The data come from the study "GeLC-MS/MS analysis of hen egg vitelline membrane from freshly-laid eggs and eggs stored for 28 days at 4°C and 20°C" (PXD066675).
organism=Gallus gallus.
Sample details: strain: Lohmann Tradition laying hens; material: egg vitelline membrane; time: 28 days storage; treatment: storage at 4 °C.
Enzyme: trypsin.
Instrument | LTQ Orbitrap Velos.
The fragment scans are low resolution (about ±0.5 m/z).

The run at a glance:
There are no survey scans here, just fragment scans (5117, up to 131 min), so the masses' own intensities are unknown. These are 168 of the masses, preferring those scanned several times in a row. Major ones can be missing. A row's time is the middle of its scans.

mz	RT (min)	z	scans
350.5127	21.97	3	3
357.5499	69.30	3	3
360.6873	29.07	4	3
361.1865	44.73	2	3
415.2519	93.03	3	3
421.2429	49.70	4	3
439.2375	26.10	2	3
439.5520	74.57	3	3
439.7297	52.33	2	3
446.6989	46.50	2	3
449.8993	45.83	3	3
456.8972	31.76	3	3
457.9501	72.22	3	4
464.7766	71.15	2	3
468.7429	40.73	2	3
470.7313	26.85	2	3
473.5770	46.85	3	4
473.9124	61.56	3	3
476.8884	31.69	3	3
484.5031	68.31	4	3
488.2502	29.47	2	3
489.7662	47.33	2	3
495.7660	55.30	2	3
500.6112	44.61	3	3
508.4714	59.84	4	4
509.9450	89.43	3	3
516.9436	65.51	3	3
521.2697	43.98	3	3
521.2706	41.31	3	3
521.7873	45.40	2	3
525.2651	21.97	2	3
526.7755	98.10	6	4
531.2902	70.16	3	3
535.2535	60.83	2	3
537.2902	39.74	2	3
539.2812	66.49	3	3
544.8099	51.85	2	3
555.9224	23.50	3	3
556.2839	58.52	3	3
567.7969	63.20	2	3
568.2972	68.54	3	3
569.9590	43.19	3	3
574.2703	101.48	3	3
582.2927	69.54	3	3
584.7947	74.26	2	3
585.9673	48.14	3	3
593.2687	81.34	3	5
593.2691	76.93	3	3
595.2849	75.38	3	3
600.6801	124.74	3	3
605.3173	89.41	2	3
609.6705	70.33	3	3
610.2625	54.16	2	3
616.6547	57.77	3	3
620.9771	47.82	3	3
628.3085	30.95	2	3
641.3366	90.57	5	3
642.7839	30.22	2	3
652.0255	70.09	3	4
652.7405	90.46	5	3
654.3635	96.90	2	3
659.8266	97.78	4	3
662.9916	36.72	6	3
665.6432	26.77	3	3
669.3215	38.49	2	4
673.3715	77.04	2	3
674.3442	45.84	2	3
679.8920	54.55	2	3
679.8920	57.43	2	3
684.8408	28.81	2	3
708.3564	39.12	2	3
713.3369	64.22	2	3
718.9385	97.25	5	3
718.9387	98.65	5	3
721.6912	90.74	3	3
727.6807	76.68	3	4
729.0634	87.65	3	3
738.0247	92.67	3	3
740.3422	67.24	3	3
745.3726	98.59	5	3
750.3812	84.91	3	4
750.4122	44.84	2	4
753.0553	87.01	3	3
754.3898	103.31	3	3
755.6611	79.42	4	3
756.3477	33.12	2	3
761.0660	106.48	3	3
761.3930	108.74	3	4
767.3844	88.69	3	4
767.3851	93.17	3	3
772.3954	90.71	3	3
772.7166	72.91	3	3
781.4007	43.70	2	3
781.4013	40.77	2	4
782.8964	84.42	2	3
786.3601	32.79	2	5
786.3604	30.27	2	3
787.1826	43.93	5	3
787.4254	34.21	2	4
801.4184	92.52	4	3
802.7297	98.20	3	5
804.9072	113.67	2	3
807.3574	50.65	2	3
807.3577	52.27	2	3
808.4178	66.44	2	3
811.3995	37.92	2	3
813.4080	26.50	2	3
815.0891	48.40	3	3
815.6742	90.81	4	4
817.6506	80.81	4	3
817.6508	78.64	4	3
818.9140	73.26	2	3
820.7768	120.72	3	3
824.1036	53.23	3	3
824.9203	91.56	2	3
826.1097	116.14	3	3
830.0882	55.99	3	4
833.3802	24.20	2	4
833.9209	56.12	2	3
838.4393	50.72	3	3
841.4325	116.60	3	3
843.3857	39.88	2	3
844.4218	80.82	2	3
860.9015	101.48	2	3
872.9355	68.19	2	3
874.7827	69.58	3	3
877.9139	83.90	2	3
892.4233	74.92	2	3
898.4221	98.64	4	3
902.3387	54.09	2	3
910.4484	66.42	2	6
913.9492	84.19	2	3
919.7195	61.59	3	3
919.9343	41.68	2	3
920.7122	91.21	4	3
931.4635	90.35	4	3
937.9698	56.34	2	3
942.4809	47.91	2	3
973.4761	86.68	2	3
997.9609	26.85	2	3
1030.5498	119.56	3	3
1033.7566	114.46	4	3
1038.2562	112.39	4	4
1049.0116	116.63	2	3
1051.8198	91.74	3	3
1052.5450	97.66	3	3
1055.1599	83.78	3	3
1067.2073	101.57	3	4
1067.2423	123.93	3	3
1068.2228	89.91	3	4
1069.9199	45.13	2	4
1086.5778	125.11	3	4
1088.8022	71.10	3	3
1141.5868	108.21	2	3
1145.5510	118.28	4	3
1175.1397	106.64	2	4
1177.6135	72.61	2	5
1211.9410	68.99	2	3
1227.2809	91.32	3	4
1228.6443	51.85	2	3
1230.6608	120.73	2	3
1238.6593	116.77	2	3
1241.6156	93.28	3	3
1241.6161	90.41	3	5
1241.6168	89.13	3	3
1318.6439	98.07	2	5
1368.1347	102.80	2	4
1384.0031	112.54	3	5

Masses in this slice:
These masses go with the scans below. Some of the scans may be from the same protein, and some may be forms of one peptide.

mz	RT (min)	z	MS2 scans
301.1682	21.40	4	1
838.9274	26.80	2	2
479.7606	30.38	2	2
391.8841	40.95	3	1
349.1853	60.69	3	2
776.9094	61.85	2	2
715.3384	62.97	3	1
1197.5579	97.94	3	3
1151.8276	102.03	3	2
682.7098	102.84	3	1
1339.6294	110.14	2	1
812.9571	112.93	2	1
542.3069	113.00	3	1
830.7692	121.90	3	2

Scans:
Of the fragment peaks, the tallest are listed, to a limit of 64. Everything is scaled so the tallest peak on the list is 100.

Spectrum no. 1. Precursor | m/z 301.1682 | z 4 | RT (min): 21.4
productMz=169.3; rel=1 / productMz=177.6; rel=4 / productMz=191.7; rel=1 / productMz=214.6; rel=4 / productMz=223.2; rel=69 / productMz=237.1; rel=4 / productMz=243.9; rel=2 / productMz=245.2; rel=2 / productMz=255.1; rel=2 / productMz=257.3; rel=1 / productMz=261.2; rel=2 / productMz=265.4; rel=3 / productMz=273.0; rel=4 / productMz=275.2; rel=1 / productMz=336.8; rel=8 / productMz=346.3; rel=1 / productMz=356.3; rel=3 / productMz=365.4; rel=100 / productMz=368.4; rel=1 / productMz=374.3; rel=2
Marked peaks:
336.8  y5^2+
365.4  y6^2+ +G
Proposed sequence: VNC[+57.0215]VGLFHKK
Probability: 99%

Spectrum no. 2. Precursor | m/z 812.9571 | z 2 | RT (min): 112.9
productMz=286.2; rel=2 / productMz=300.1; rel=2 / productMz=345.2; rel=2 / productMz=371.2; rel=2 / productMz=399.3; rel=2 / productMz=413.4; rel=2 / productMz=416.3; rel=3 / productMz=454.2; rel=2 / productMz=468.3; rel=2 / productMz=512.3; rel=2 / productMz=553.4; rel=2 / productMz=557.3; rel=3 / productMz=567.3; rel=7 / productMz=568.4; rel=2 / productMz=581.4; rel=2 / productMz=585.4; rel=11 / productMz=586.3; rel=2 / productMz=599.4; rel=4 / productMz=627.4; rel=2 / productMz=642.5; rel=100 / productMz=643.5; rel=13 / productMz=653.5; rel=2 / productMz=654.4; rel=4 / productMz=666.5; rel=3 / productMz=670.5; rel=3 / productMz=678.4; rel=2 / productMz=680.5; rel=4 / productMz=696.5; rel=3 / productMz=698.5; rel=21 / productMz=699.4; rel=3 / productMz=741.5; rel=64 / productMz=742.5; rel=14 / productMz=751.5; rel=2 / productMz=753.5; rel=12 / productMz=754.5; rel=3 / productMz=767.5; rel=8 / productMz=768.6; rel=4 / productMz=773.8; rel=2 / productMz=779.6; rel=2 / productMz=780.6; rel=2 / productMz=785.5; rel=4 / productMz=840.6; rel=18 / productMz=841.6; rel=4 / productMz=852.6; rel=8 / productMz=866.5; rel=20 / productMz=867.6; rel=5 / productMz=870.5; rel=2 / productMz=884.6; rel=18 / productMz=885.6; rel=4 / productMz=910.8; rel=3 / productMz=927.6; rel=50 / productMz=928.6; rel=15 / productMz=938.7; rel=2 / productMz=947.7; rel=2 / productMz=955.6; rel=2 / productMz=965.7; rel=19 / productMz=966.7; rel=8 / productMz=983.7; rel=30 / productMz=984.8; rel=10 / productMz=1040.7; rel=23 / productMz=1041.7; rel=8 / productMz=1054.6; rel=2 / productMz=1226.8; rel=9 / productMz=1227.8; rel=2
Marked peaks:
416.3  y4
642.5  y6 +PE
741.5  y7 +V
840.6  y8 +V
927.6  y9 +S
1040.7  y10 +L
1226.8  y11 +W
286.2  b3 +VAD
585.4  b5 +LW
698.5  b6 +L
785.5  b7 +S
884.6  b8 +V
983.7  b9 +V
567.3  b5-H2O
680.5  b6-H2O
767.5  b7-H2O
866.5  b8-H2O
965.7  b9-H2O
557.3  a5
955.6  a9
568.4  b5-H2O M+1
586.3  b5 M+1
643.5  y6 M+1
699.4  b6 M+1
742.5  y7 M+1
768.6  b7-H2O M+1
841.6  y8 M+1
885.6  b8 M+1
928.6  y9 M+1
966.7  b9-H2O M+1
984.8  b9 M+1
1041.7  y10 M+1
1227.8  y11 M+1
Proposed sequence: VADLWLSVVPEAGLR
Probability: 99%

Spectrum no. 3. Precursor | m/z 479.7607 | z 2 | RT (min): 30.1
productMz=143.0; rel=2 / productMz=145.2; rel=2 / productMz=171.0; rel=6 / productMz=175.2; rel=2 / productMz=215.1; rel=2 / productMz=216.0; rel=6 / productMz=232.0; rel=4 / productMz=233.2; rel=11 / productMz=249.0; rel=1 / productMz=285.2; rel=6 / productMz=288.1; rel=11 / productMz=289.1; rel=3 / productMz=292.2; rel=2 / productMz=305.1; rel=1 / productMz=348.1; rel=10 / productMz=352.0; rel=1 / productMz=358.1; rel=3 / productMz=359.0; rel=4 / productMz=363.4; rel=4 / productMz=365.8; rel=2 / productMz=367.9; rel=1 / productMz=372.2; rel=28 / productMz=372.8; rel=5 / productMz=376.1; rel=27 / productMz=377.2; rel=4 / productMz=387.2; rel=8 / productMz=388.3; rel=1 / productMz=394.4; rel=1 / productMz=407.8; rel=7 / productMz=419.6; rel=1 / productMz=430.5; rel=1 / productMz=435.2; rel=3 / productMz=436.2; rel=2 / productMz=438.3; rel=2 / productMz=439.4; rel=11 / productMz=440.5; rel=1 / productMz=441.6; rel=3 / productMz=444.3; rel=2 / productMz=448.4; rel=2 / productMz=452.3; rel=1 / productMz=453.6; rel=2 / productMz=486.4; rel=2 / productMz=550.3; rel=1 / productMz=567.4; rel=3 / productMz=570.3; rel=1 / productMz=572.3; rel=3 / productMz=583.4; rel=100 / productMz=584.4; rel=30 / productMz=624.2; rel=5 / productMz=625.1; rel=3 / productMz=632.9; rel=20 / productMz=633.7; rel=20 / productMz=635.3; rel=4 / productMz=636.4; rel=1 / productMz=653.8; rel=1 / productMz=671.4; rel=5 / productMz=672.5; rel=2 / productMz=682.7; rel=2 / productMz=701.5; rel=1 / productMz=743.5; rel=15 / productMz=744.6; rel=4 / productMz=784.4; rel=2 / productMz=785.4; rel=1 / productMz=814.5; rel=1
Marked peaks:
175.2  y1 +R
288.1  y2 +L
387.2  y3 +V
583.4  y5 +PV
743.5  y6 +C[+57.0215]
372.2  y6^2+
407.8  y7^2+ +A
216.0  b3 +SGA
376.1  b4 +C[+57.0215]
572.3  b6 +PV
671.4  b7 +V
784.4  b8 +L
358.1  b4-H2O
348.1  a4
377.2  b4 M+1
388.3  y3 M+1
584.4  y5 M+1
672.5  b7 M+1
744.6  y6 M+1
785.4  b8 M+1
Proposed sequence: SGAC[+57.0215]PVVLR
Probability: 99%

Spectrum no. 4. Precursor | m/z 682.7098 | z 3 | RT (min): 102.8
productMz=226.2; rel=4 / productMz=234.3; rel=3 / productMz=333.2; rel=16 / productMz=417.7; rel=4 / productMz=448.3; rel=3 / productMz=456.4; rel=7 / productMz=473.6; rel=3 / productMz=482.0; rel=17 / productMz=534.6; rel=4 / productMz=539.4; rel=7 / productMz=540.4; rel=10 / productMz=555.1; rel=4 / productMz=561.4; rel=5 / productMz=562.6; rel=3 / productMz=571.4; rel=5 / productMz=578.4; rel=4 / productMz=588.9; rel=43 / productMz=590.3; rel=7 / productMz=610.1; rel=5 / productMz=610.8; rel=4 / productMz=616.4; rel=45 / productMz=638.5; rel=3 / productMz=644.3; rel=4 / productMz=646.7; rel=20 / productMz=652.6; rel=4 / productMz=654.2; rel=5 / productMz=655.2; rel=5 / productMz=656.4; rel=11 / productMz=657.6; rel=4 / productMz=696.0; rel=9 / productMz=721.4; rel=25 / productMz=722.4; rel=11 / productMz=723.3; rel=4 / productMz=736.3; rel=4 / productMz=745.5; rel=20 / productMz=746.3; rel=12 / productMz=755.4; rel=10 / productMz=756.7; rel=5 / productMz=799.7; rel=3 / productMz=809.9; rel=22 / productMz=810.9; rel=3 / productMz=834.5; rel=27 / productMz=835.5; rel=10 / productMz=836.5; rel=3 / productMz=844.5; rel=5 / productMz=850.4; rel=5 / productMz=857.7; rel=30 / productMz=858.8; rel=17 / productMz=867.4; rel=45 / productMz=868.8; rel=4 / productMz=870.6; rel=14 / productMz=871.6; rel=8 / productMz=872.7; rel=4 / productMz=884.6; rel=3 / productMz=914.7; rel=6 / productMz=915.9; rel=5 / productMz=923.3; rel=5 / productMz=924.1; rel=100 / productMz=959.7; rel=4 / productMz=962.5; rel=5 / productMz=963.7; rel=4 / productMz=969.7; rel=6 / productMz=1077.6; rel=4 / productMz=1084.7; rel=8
Marked peaks:
234.3  y2 +SK
333.2  y3 +V
448.3  y4 +D
561.4  y5 +L
721.4  y6 +C[+57.0215]
834.5  y7 +L
417.7  y7^2+
962.5  y8 +K
482.0  y8^2+
1077.6  y9 +D
588.9  y10^2+ +V
646.7  y11^2+ +D
696.0  y12^2+ +V
745.5  y13^2+ +V
809.9  y14^2+ +K
867.4  y15^2+ +D
616.4  y16^3+ +L
656.4  b6
755.4  b7 +V
870.6  b8 +D
969.7  b9 +V
1084.7  b10 +D
857.7  b15^2+
540.4  b5-NH3 or y14^3+
722.4  y6 M+1
835.5  y7 M+1
871.6  b8 M+1
Proposed sequence: SILDKVVDVDKLC[+57.0215]LDVSK
Probability: 99%

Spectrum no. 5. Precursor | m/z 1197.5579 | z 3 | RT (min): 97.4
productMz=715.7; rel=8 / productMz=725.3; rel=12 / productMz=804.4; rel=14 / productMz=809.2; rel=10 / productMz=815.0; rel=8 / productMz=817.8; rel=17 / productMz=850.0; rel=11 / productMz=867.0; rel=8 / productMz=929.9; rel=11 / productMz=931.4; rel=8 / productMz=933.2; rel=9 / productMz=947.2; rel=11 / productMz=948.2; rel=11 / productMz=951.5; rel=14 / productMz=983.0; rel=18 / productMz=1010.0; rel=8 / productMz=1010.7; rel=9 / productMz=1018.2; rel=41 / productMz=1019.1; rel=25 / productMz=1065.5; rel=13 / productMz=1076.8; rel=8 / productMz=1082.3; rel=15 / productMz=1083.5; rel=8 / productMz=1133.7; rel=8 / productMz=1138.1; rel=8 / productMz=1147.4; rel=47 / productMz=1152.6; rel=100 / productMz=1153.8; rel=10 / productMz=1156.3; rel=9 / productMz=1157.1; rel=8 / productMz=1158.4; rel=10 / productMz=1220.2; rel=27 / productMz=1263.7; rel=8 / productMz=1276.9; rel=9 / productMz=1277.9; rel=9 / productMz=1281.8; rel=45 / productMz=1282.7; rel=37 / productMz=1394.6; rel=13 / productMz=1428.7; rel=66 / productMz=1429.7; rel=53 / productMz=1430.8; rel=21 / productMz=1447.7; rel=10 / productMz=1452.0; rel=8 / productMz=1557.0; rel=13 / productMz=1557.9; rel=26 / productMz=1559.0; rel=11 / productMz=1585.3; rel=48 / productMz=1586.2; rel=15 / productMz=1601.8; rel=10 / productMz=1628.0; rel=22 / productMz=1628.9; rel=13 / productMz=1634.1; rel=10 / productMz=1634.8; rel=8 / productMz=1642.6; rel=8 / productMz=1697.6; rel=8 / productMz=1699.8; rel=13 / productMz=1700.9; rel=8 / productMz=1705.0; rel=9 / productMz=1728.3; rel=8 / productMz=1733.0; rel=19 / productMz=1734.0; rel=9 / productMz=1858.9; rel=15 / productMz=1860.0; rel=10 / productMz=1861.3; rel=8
Marked peaks:
804.4  y7
951.5  y8 +F
1065.5  y9 +N
1152.6  y10 +S
1281.8  y11 +E
1428.7  y12 +F
850.0  y15^2+ +AAK
1858.9  y16 +C[+57.0215]
1158.4  y20^2+
1642.6  y28^2+
1447.7  b13
1733.0  b15 +WV
867.0  b15^2+
947.2  b16^2+ +C[+57.0215]
1018.2  b18^2+ +AA
1082.3  b19^2+ +K
1220.2  b21^2+ +FE
1394.6  b24^2+ +SNF
1699.8  b30-H2O^2+
929.9  y16^2+ or b24^3+
1263.7  b22^2+ or y11-H2O
1282.7  y11 M+1
1429.7  y12 M+1
1734.0  b15 M+1
1860.0  y16 M+1
Proposed sequence: HGLDNYRGYSLGNWVC[+57.0215]AAKFESNFNTQATNR
Probability: 99%

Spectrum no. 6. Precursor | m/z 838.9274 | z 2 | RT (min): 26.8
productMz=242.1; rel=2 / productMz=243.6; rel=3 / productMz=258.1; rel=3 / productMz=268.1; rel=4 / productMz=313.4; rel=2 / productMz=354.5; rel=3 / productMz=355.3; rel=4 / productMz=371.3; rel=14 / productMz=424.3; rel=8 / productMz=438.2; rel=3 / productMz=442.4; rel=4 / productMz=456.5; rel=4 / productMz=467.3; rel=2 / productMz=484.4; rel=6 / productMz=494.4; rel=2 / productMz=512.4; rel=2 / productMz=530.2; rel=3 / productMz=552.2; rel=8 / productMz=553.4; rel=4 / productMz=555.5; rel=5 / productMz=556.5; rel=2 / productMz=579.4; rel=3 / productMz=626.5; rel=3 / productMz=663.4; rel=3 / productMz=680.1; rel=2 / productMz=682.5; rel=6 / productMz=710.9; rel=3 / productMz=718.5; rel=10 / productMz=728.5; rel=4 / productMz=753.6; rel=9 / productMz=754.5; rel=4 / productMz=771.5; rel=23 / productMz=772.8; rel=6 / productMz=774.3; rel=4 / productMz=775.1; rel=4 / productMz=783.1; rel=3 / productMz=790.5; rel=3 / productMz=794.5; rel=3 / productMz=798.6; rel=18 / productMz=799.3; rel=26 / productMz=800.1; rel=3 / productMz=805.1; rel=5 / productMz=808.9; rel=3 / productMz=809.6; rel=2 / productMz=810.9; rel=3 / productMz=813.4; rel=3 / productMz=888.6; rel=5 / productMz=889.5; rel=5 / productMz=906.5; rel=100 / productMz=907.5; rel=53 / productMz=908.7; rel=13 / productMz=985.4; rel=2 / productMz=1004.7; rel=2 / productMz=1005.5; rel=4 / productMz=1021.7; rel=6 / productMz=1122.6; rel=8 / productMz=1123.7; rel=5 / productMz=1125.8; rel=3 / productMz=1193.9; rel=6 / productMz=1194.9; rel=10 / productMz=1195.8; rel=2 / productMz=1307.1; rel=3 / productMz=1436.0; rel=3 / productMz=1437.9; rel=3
Marked peaks:
424.3  y3 +NYK
552.2  y4 +K
809.6  y7 +GAE
906.5  y8 +P
1021.7  y9 +D
1122.6  y10 +T
718.5  y13^2+ +EIA
371.3  b3 +IQE
484.4  b4 +I
555.5  b5 +A
771.5  b7 +TD
1125.8  b11
663.4  y5-H2O
888.6  y8-H2O
753.6  b7-H2O
553.4  y4 M+1
556.5  b5 M+1
907.5  y8 M+1
1123.7  y10 M+1
Proposed sequence: IQEIATDPGAEKNYK
Probability: 99%

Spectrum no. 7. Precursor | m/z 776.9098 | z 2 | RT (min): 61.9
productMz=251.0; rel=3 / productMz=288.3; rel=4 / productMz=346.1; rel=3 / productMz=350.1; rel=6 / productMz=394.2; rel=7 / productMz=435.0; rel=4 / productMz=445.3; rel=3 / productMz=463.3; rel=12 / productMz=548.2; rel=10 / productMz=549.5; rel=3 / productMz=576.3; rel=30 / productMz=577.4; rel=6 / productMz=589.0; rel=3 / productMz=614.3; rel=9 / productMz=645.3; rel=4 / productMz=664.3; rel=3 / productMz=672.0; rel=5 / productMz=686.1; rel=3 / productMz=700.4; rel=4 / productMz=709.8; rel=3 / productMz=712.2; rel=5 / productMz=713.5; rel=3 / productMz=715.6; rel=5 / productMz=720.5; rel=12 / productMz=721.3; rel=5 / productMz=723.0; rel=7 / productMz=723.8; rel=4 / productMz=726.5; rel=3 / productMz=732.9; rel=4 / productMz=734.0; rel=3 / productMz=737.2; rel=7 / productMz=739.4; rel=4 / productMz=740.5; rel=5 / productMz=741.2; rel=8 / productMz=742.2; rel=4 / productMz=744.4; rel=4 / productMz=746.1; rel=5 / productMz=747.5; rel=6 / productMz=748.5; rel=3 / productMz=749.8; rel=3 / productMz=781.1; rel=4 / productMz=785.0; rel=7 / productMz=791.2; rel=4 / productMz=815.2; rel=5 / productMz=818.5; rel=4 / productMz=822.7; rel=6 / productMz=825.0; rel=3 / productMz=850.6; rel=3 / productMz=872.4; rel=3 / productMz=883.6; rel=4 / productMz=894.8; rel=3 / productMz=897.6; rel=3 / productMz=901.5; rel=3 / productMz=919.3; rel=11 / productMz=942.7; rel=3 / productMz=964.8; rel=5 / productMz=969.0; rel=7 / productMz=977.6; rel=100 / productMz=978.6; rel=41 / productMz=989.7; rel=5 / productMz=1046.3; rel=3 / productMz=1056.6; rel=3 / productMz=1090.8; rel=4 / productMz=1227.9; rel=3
Marked peaks:
288.3  y2 +LR
977.6  y8
1090.8  y9 +I
614.3  y10^2+ +H
720.5  y12^2+ +PD
463.3  b4
576.3  b5 +I
445.3  b4-H2O
548.2  a5
577.4  b5 M+1
978.6  y8 M+1
Proposed sequence: IPDHIPQYTAELR
Probability: 99%

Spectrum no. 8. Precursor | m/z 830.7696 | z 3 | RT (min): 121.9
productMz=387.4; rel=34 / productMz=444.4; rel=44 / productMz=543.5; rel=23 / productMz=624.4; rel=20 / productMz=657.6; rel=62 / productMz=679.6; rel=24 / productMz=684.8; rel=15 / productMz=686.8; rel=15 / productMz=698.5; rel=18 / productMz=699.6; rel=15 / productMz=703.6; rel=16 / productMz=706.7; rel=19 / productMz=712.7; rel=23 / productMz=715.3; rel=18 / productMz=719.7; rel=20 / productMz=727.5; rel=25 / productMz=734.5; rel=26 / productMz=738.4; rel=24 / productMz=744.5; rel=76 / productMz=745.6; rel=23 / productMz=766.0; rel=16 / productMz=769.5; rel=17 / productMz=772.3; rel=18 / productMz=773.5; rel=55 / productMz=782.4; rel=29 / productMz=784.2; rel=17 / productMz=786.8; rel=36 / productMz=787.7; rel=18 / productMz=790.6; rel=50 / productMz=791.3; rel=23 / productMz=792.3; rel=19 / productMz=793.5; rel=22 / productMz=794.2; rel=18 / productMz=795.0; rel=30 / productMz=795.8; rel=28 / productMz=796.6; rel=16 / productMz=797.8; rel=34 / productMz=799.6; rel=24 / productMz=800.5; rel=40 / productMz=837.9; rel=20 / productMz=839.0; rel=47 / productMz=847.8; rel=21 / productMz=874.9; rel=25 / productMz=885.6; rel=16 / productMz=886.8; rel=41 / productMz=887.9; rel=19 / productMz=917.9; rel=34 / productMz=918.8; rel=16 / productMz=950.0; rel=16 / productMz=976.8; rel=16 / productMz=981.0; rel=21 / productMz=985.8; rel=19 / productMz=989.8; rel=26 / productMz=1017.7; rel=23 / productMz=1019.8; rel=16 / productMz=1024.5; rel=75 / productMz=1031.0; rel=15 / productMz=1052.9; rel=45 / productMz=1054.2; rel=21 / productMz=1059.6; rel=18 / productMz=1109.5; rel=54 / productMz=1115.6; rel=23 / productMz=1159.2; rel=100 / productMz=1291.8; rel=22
Marked peaks:
387.4  y3 +LVR
444.4  y4 +G
543.5  y5 +V
657.6  y6 +N
744.5  y7 +S
886.8  y9 +AA
734.5  b7
1291.8  b12
917.9  b18^2+
1024.5  b20^2+ +NV
1052.9  b21^2+ +G
1109.5  b22^2+ +L
745.6  y7 M+1
887.9  y9 M+1
Proposed sequence: MMISTAVIEDAELSLAASNVGLVR
Probability: 90%

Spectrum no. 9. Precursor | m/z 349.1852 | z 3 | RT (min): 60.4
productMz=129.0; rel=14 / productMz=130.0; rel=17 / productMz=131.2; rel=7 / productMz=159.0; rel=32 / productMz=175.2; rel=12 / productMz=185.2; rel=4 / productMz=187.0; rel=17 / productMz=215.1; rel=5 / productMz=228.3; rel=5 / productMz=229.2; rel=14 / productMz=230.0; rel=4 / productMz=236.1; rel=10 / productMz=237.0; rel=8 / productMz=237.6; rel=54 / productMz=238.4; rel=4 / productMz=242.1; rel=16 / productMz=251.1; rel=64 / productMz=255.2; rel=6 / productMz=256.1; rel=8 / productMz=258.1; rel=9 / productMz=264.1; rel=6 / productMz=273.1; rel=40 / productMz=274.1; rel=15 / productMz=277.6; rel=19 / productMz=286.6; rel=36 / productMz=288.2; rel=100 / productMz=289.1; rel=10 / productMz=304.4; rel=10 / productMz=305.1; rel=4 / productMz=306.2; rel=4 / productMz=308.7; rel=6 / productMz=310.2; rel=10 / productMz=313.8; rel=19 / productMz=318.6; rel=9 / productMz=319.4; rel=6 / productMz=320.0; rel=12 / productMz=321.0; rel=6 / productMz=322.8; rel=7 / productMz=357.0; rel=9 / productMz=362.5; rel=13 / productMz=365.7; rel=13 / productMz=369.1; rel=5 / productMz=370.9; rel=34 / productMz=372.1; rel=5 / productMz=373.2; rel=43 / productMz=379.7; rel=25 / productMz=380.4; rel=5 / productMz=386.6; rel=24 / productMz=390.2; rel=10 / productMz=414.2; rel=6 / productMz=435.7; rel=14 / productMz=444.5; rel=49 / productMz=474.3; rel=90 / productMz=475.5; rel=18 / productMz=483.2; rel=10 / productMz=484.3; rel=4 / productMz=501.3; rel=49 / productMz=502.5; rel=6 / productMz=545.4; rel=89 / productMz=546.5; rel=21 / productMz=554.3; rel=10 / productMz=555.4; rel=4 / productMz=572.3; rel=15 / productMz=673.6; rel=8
Marked peaks:
175.2  y1 +R
288.2  y2 +I
474.3  y3 +W
545.4  y4 +A
273.1  y4^2+
386.6  y6^2+ +VQ
444.5  y7^2+ +D
373.2  b4
187.0  b4^2+
501.3  b5 +Q
251.1  b5^2+
572.3  b6 +A
286.6  b6^2+
379.7  b7^2+ +W
256.1  b3-H2O
483.2  b5-H2O
242.1  b5-H2O^2+
277.6  b6-H2O^2+
370.9  b7-H2O^2+
475.5  y3 M+1
484.3  b5-H2O M+1
502.5  b5 M+1
546.5  y4 M+1
Proposed sequence: GTDVQAWIR
Probability: 99%

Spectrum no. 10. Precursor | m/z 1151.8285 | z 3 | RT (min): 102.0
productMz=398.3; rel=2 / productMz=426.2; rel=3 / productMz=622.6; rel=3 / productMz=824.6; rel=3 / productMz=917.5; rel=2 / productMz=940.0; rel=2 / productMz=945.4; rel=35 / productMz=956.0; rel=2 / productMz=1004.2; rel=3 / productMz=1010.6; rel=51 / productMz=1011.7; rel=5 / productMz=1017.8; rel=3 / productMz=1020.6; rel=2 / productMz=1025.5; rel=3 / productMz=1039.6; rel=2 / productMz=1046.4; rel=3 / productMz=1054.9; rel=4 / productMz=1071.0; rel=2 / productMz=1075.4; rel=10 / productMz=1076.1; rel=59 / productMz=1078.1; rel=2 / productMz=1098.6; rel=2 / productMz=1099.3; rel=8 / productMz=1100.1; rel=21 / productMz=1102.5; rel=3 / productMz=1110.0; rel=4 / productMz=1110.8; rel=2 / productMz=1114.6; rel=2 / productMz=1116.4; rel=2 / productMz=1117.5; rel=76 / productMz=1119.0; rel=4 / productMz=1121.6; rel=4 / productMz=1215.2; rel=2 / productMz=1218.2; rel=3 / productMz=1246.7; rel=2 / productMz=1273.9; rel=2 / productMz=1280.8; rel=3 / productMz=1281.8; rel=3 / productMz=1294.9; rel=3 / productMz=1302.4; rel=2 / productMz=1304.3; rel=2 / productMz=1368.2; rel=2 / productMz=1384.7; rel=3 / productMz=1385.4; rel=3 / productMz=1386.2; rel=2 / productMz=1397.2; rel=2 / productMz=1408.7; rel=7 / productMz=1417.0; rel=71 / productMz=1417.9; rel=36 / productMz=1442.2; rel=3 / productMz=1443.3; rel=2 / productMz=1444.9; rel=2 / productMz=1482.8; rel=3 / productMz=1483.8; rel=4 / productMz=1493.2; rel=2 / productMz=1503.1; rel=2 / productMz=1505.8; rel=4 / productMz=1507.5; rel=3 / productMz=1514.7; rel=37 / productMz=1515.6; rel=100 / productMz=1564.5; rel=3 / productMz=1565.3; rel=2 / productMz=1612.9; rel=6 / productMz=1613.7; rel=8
Marked peaks:
1046.4  y8
1071.0  y17^2+
1121.6  y18^2+ +T
1417.0  y23^2+
1514.7  y25^2+ +PV
1010.6  y25^3+
1075.4  y27^3+ +PV
1099.3  y28^3+ +A
426.2  b5
Proposed sequence: SAAPVPVPFC[+57.0215]EGTC[+57.0215]STYSVYSFENNEM[+15.9949]EHK
Probability: 90%

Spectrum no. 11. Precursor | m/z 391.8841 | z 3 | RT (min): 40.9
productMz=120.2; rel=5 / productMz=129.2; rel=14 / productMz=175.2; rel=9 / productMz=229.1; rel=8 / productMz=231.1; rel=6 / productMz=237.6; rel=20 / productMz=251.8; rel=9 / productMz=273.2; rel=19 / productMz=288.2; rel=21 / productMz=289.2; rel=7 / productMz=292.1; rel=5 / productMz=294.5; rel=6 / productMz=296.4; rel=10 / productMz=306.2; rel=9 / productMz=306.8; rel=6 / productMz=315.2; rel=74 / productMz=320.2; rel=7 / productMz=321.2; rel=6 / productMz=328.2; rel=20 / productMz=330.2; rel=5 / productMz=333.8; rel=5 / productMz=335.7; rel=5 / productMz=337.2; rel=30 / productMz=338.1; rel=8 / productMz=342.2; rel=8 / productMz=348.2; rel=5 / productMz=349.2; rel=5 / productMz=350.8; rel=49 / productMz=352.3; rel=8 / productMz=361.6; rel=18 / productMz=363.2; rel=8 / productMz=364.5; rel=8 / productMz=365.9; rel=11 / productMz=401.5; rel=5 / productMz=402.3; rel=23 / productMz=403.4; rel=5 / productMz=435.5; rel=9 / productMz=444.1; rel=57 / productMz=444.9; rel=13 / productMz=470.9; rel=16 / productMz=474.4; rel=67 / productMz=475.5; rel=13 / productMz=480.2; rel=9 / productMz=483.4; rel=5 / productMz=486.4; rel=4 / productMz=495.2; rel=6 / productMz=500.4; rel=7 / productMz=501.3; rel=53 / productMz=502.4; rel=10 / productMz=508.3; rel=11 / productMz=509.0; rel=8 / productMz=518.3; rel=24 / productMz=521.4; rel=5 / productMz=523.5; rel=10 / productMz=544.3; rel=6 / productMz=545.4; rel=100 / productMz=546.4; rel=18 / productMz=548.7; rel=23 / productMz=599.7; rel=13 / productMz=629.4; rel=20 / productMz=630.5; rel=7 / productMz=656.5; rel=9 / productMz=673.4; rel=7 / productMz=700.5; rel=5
Compared with scan 9, the neutral mass is about 128.10 Da heavier. Recurring here: that scan's y1, y2, y3, y4 and y4^2+. Moved by the same mass, divided by the ion's charge: that scan's b4 to 501.3 (b5 here), b5 to 629.4 (b6 here), b5^2+ to 315.2 (b6^2+ here), b6 to 700.5 (b7 here), b6^2+ to 350.8 (b7^2+ here).
Marked peaks:
175.2  y1 +R
288.2  y2 +I
474.4  y3 +W
545.4  y4 +A
273.2  y4^2+
673.4  y5 +Q
337.2  y5^2+
523.5  y9^2+
402.3  b4
501.3  b5 +V
629.4  b6 +Q
315.2  b6^2+
700.5  b7 +A
350.8  b7^2+
500.4  b9^2+ +WI
306.2  b6-H2O^2+
444.1  b8^2+ or y7^2+
403.4  b4 M+1
475.5  y3 M+1
502.4  b5 M+1
546.4  y4 M+1
630.5  b6 M+1
Proposed sequence: KGTDVQAWIR
Probability: 99%

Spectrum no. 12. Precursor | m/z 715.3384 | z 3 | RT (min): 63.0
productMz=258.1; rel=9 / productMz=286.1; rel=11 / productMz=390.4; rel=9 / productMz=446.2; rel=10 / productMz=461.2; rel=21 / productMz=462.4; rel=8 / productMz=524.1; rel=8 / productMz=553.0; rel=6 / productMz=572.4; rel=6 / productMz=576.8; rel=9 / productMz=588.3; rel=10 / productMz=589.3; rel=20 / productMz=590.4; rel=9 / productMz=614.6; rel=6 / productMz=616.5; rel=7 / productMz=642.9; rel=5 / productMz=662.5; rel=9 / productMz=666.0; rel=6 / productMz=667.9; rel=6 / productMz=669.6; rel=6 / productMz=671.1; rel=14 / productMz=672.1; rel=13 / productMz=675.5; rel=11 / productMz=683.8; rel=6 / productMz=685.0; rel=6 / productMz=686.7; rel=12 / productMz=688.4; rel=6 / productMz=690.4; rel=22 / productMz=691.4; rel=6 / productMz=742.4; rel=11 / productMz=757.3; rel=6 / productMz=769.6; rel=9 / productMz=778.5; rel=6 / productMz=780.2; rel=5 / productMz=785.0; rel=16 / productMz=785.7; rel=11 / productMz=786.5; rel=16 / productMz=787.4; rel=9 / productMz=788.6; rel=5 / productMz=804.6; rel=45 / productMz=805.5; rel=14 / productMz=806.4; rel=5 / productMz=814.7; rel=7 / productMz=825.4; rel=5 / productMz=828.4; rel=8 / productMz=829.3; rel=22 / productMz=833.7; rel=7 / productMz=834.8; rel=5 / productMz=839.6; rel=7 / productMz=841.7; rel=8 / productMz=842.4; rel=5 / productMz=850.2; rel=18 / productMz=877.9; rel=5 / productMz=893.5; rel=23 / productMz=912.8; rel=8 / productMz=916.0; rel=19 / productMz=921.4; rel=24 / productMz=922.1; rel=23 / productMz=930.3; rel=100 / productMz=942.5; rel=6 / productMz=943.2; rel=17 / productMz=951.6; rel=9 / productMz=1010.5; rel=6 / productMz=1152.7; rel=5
Compared with scan 5, this peptide measures about 1446.66 Da lighter. The peaks in common include that scan's y7, y8 and y15^2+. Shifted by that mass, divided by the ion's charge: that scan's b15 to 286.1 (b2 here), b24^2+ to 671.1 (b11^2+ here).
Marked peaks:
390.4  y3 +TNR
461.2  y4 +A
589.3  y5 +Q
690.4  y6 +T
804.6  y7 +N
951.6  y8 +F
576.8  y10^2+ +SN
814.7  y14^2+
850.2  y15^2+ +A
930.3  y16^2+ +C[+57.0215]
286.1  b2 +WV
446.2  b3 +C[+57.0215]
588.3  b5 +AA
671.1  b11^2+
778.5  b13^2+ +NT
842.4  b14^2+ +Q
877.9  b15^2+ +A
572.4  y5-NH3
786.5  y7-H2O
769.6  b13-H2O^2+
688.4  a6
462.4  y4 M+1
590.4  y5 M+1
691.4  y6 M+1
805.5  y7 M+1
Proposed sequence: WVC[+57.0215]AAKFESNFNTQATNR
Probability: 99%

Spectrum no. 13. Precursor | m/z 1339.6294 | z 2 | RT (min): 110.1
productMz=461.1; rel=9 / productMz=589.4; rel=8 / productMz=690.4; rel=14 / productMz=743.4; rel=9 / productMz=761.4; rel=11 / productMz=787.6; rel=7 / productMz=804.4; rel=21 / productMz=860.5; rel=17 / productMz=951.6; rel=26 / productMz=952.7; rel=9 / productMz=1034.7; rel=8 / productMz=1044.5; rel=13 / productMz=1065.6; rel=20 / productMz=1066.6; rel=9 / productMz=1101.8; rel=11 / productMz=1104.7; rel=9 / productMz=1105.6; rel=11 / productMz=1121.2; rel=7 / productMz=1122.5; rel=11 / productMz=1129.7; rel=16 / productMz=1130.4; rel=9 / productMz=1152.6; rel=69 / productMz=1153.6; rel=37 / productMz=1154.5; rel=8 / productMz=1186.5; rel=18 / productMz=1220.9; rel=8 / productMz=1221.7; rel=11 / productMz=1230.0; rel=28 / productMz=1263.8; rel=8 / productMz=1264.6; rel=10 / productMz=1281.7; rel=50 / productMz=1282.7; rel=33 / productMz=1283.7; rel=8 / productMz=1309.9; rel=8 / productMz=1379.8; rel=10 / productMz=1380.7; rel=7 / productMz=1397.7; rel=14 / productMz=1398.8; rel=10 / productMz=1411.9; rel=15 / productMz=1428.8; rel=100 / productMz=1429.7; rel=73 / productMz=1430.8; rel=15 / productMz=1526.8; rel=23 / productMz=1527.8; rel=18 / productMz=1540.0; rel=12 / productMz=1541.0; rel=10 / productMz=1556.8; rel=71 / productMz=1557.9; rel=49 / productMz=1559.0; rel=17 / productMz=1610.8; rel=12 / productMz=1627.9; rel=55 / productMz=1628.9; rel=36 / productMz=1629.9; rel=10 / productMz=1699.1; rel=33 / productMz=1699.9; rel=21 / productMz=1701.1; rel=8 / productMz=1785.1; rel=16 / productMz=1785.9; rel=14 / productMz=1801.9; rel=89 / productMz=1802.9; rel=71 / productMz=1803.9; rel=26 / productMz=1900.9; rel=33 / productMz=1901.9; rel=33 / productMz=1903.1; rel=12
Relative to scan 12, this peptide measures about 534.25 Da heavier. The peaks in common include that scan's y5, y6, y7 and y8. Moved by the same mass: scan 12's b5 to 1122.5 (b11 here).
Marked peaks:
589.4  y5
690.4  y6 +T
804.4  y7 +N
951.6  y8 +F
1065.6  y9 +N
1152.6  y10 +S
1281.7  y11 +E
1428.8  y12 +F
1556.8  y13 +K
1627.9  y14 +A
1699.1  y15 +A
1801.9  y16 +C
1900.9  y17 +V
1129.7  y20^2+ +GNW
1186.5  y21^2+ +L
1230.0  y22^2+ +S
1122.5  b11
1397.7  b13 +KF
1526.8  b14 +E
787.6  y7-NH3
1264.6  y11-NH3
1610.8  y14-NH3
1220.9  y22-H2O^2+
761.4  b7-NH3
860.5  b8-NH3
1104.7  b11-H2O
1105.6  b11-NH3
1379.8  b13-H2O
952.7  y8 M+1
1066.6  y9 M+1
1153.6  y10 M+1
1282.7  y11 M+1
1398.8  b13 M+1
1429.7  y12 M+1
1527.8  b14 M+1
1557.9  y13 M+1
1628.9  y14 M+1
1699.9  y15 M+1
1802.9  y16 M+1
1901.9  y17 M+1
Proposed sequence: GYSLGNWVCAAKFESNFNTQATNR
Probability: 99%

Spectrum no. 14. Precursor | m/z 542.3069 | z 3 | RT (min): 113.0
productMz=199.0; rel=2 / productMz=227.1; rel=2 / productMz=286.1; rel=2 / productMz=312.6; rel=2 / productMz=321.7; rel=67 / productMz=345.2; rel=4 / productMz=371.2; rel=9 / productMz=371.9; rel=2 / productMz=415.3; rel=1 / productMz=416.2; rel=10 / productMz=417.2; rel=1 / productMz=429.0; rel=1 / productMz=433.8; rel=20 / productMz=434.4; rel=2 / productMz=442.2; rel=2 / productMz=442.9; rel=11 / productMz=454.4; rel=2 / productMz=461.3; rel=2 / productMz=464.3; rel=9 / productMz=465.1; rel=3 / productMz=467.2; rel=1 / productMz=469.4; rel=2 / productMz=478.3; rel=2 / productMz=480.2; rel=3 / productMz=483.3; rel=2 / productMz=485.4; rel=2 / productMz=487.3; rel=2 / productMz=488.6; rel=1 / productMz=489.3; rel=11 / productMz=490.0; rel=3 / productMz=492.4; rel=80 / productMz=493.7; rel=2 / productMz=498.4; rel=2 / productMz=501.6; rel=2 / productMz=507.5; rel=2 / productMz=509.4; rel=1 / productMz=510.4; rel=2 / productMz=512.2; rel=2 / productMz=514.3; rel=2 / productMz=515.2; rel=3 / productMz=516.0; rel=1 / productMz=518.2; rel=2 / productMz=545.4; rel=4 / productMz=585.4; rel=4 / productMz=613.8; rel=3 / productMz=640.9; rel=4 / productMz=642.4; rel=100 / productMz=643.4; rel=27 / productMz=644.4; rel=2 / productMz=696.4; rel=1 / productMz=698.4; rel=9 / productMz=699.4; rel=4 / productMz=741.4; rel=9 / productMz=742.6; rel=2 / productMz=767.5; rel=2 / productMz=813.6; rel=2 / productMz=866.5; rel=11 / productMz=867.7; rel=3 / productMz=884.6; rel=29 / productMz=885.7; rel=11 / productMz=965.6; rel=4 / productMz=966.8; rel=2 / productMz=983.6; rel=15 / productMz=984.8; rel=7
The same neutral mass as scan 2, in a different charge state and at about the same time. The peaks in common include that scan's b5, b6, b8, b9, y4, y6 and y7.
Marked peaks:
345.2  y3 +GLR
416.2  y4 +A
545.4  y5 +E
642.4  y6 +P
321.7  y6^2+
741.4  y7 +V
464.3  y9^2+ +SV
613.8  y11^2+ +WL
585.4  b5
698.4  b6 +L
884.6  b8 +SV
442.9  b8^2+
983.6  b9 +V
492.4  b9^2+
640.9  b12^2+ +PEA
866.5  b8-H2O
433.8  b8-H2O^2+
965.6  b9-H2O
371.2  y7^2+ or a4
417.2  y4 M+1
643.4  y6 M+1
699.4  b6 M+1
742.6  y7 M+1
867.7  b8-H2O M+1
885.7  b8 M+1
966.8  b9-H2O M+1
984.8  b9 M+1
Proposed sequence: VADLWLSVVPEAGLR
Probability: 99%

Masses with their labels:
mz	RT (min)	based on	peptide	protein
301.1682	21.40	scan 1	VNC[+57.0215]VGLFHKK	Chicken beta-microseminoprotein-like 3 (A0A8M0FGD4)
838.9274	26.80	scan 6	IQEIATDPGAEKNYK	MUC5B
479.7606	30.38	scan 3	SGAC[+57.0215]PVVLR	WFDC2
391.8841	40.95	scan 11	KGTDVQAWIR	LYZ
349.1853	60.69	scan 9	GTDVQAWIR	LYZ
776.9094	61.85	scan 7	IPDHIPQYTAELR	SLIT2
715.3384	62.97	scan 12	WVC[+57.0215]AAKFESNFNTQATNR	LYZ
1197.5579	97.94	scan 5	HGLDNYRGYSLGNWVC[+57.0215]AAKFESNFNTQATNR	LYZ
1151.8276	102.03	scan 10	SAAPVPVPFC[+57.0215]EGTC[+57.0215]STYSVYSFENNEM[+15.9949]EHK	MUC5B
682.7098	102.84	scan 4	SILDKVVDVDKLC[+57.0215]LDVSK	OvoglobulinG2 type AA (I0J172)
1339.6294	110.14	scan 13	GYSLGNWVCAAKFESNFNTQATNR	LYZ
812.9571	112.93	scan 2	VADLWLSVVPEAGLR	a variant or close relative of OvoglobulinG2 type AA (I0J172)
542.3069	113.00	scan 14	VADLWLSVVPEAGLR	a variant or close relative of OvoglobulinG2 type AA (I0J172)
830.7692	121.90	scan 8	MMISTAVIEDAELSLAASNVGLVR	OvoglobulinG2 type AA (I0J172)

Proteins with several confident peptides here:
- Scans 2, 4, 8 and 14: 3 peptides of OvoglobulinG2 type AA (G2, I0J172) or of its close relatives.
- Scans 5, 9, 11, 12 and 13: 5 peptides of Lysozyme C (LYZ, P00698). These scans cover residues 33-63 and 134-143 of its 147 residues.
- Scans 6 and 10: 2 peptides of Mucin-5B (MUC5B, Q98UI9). These scans cover residues 941-955 and 2033-2062 of its 2108 residues.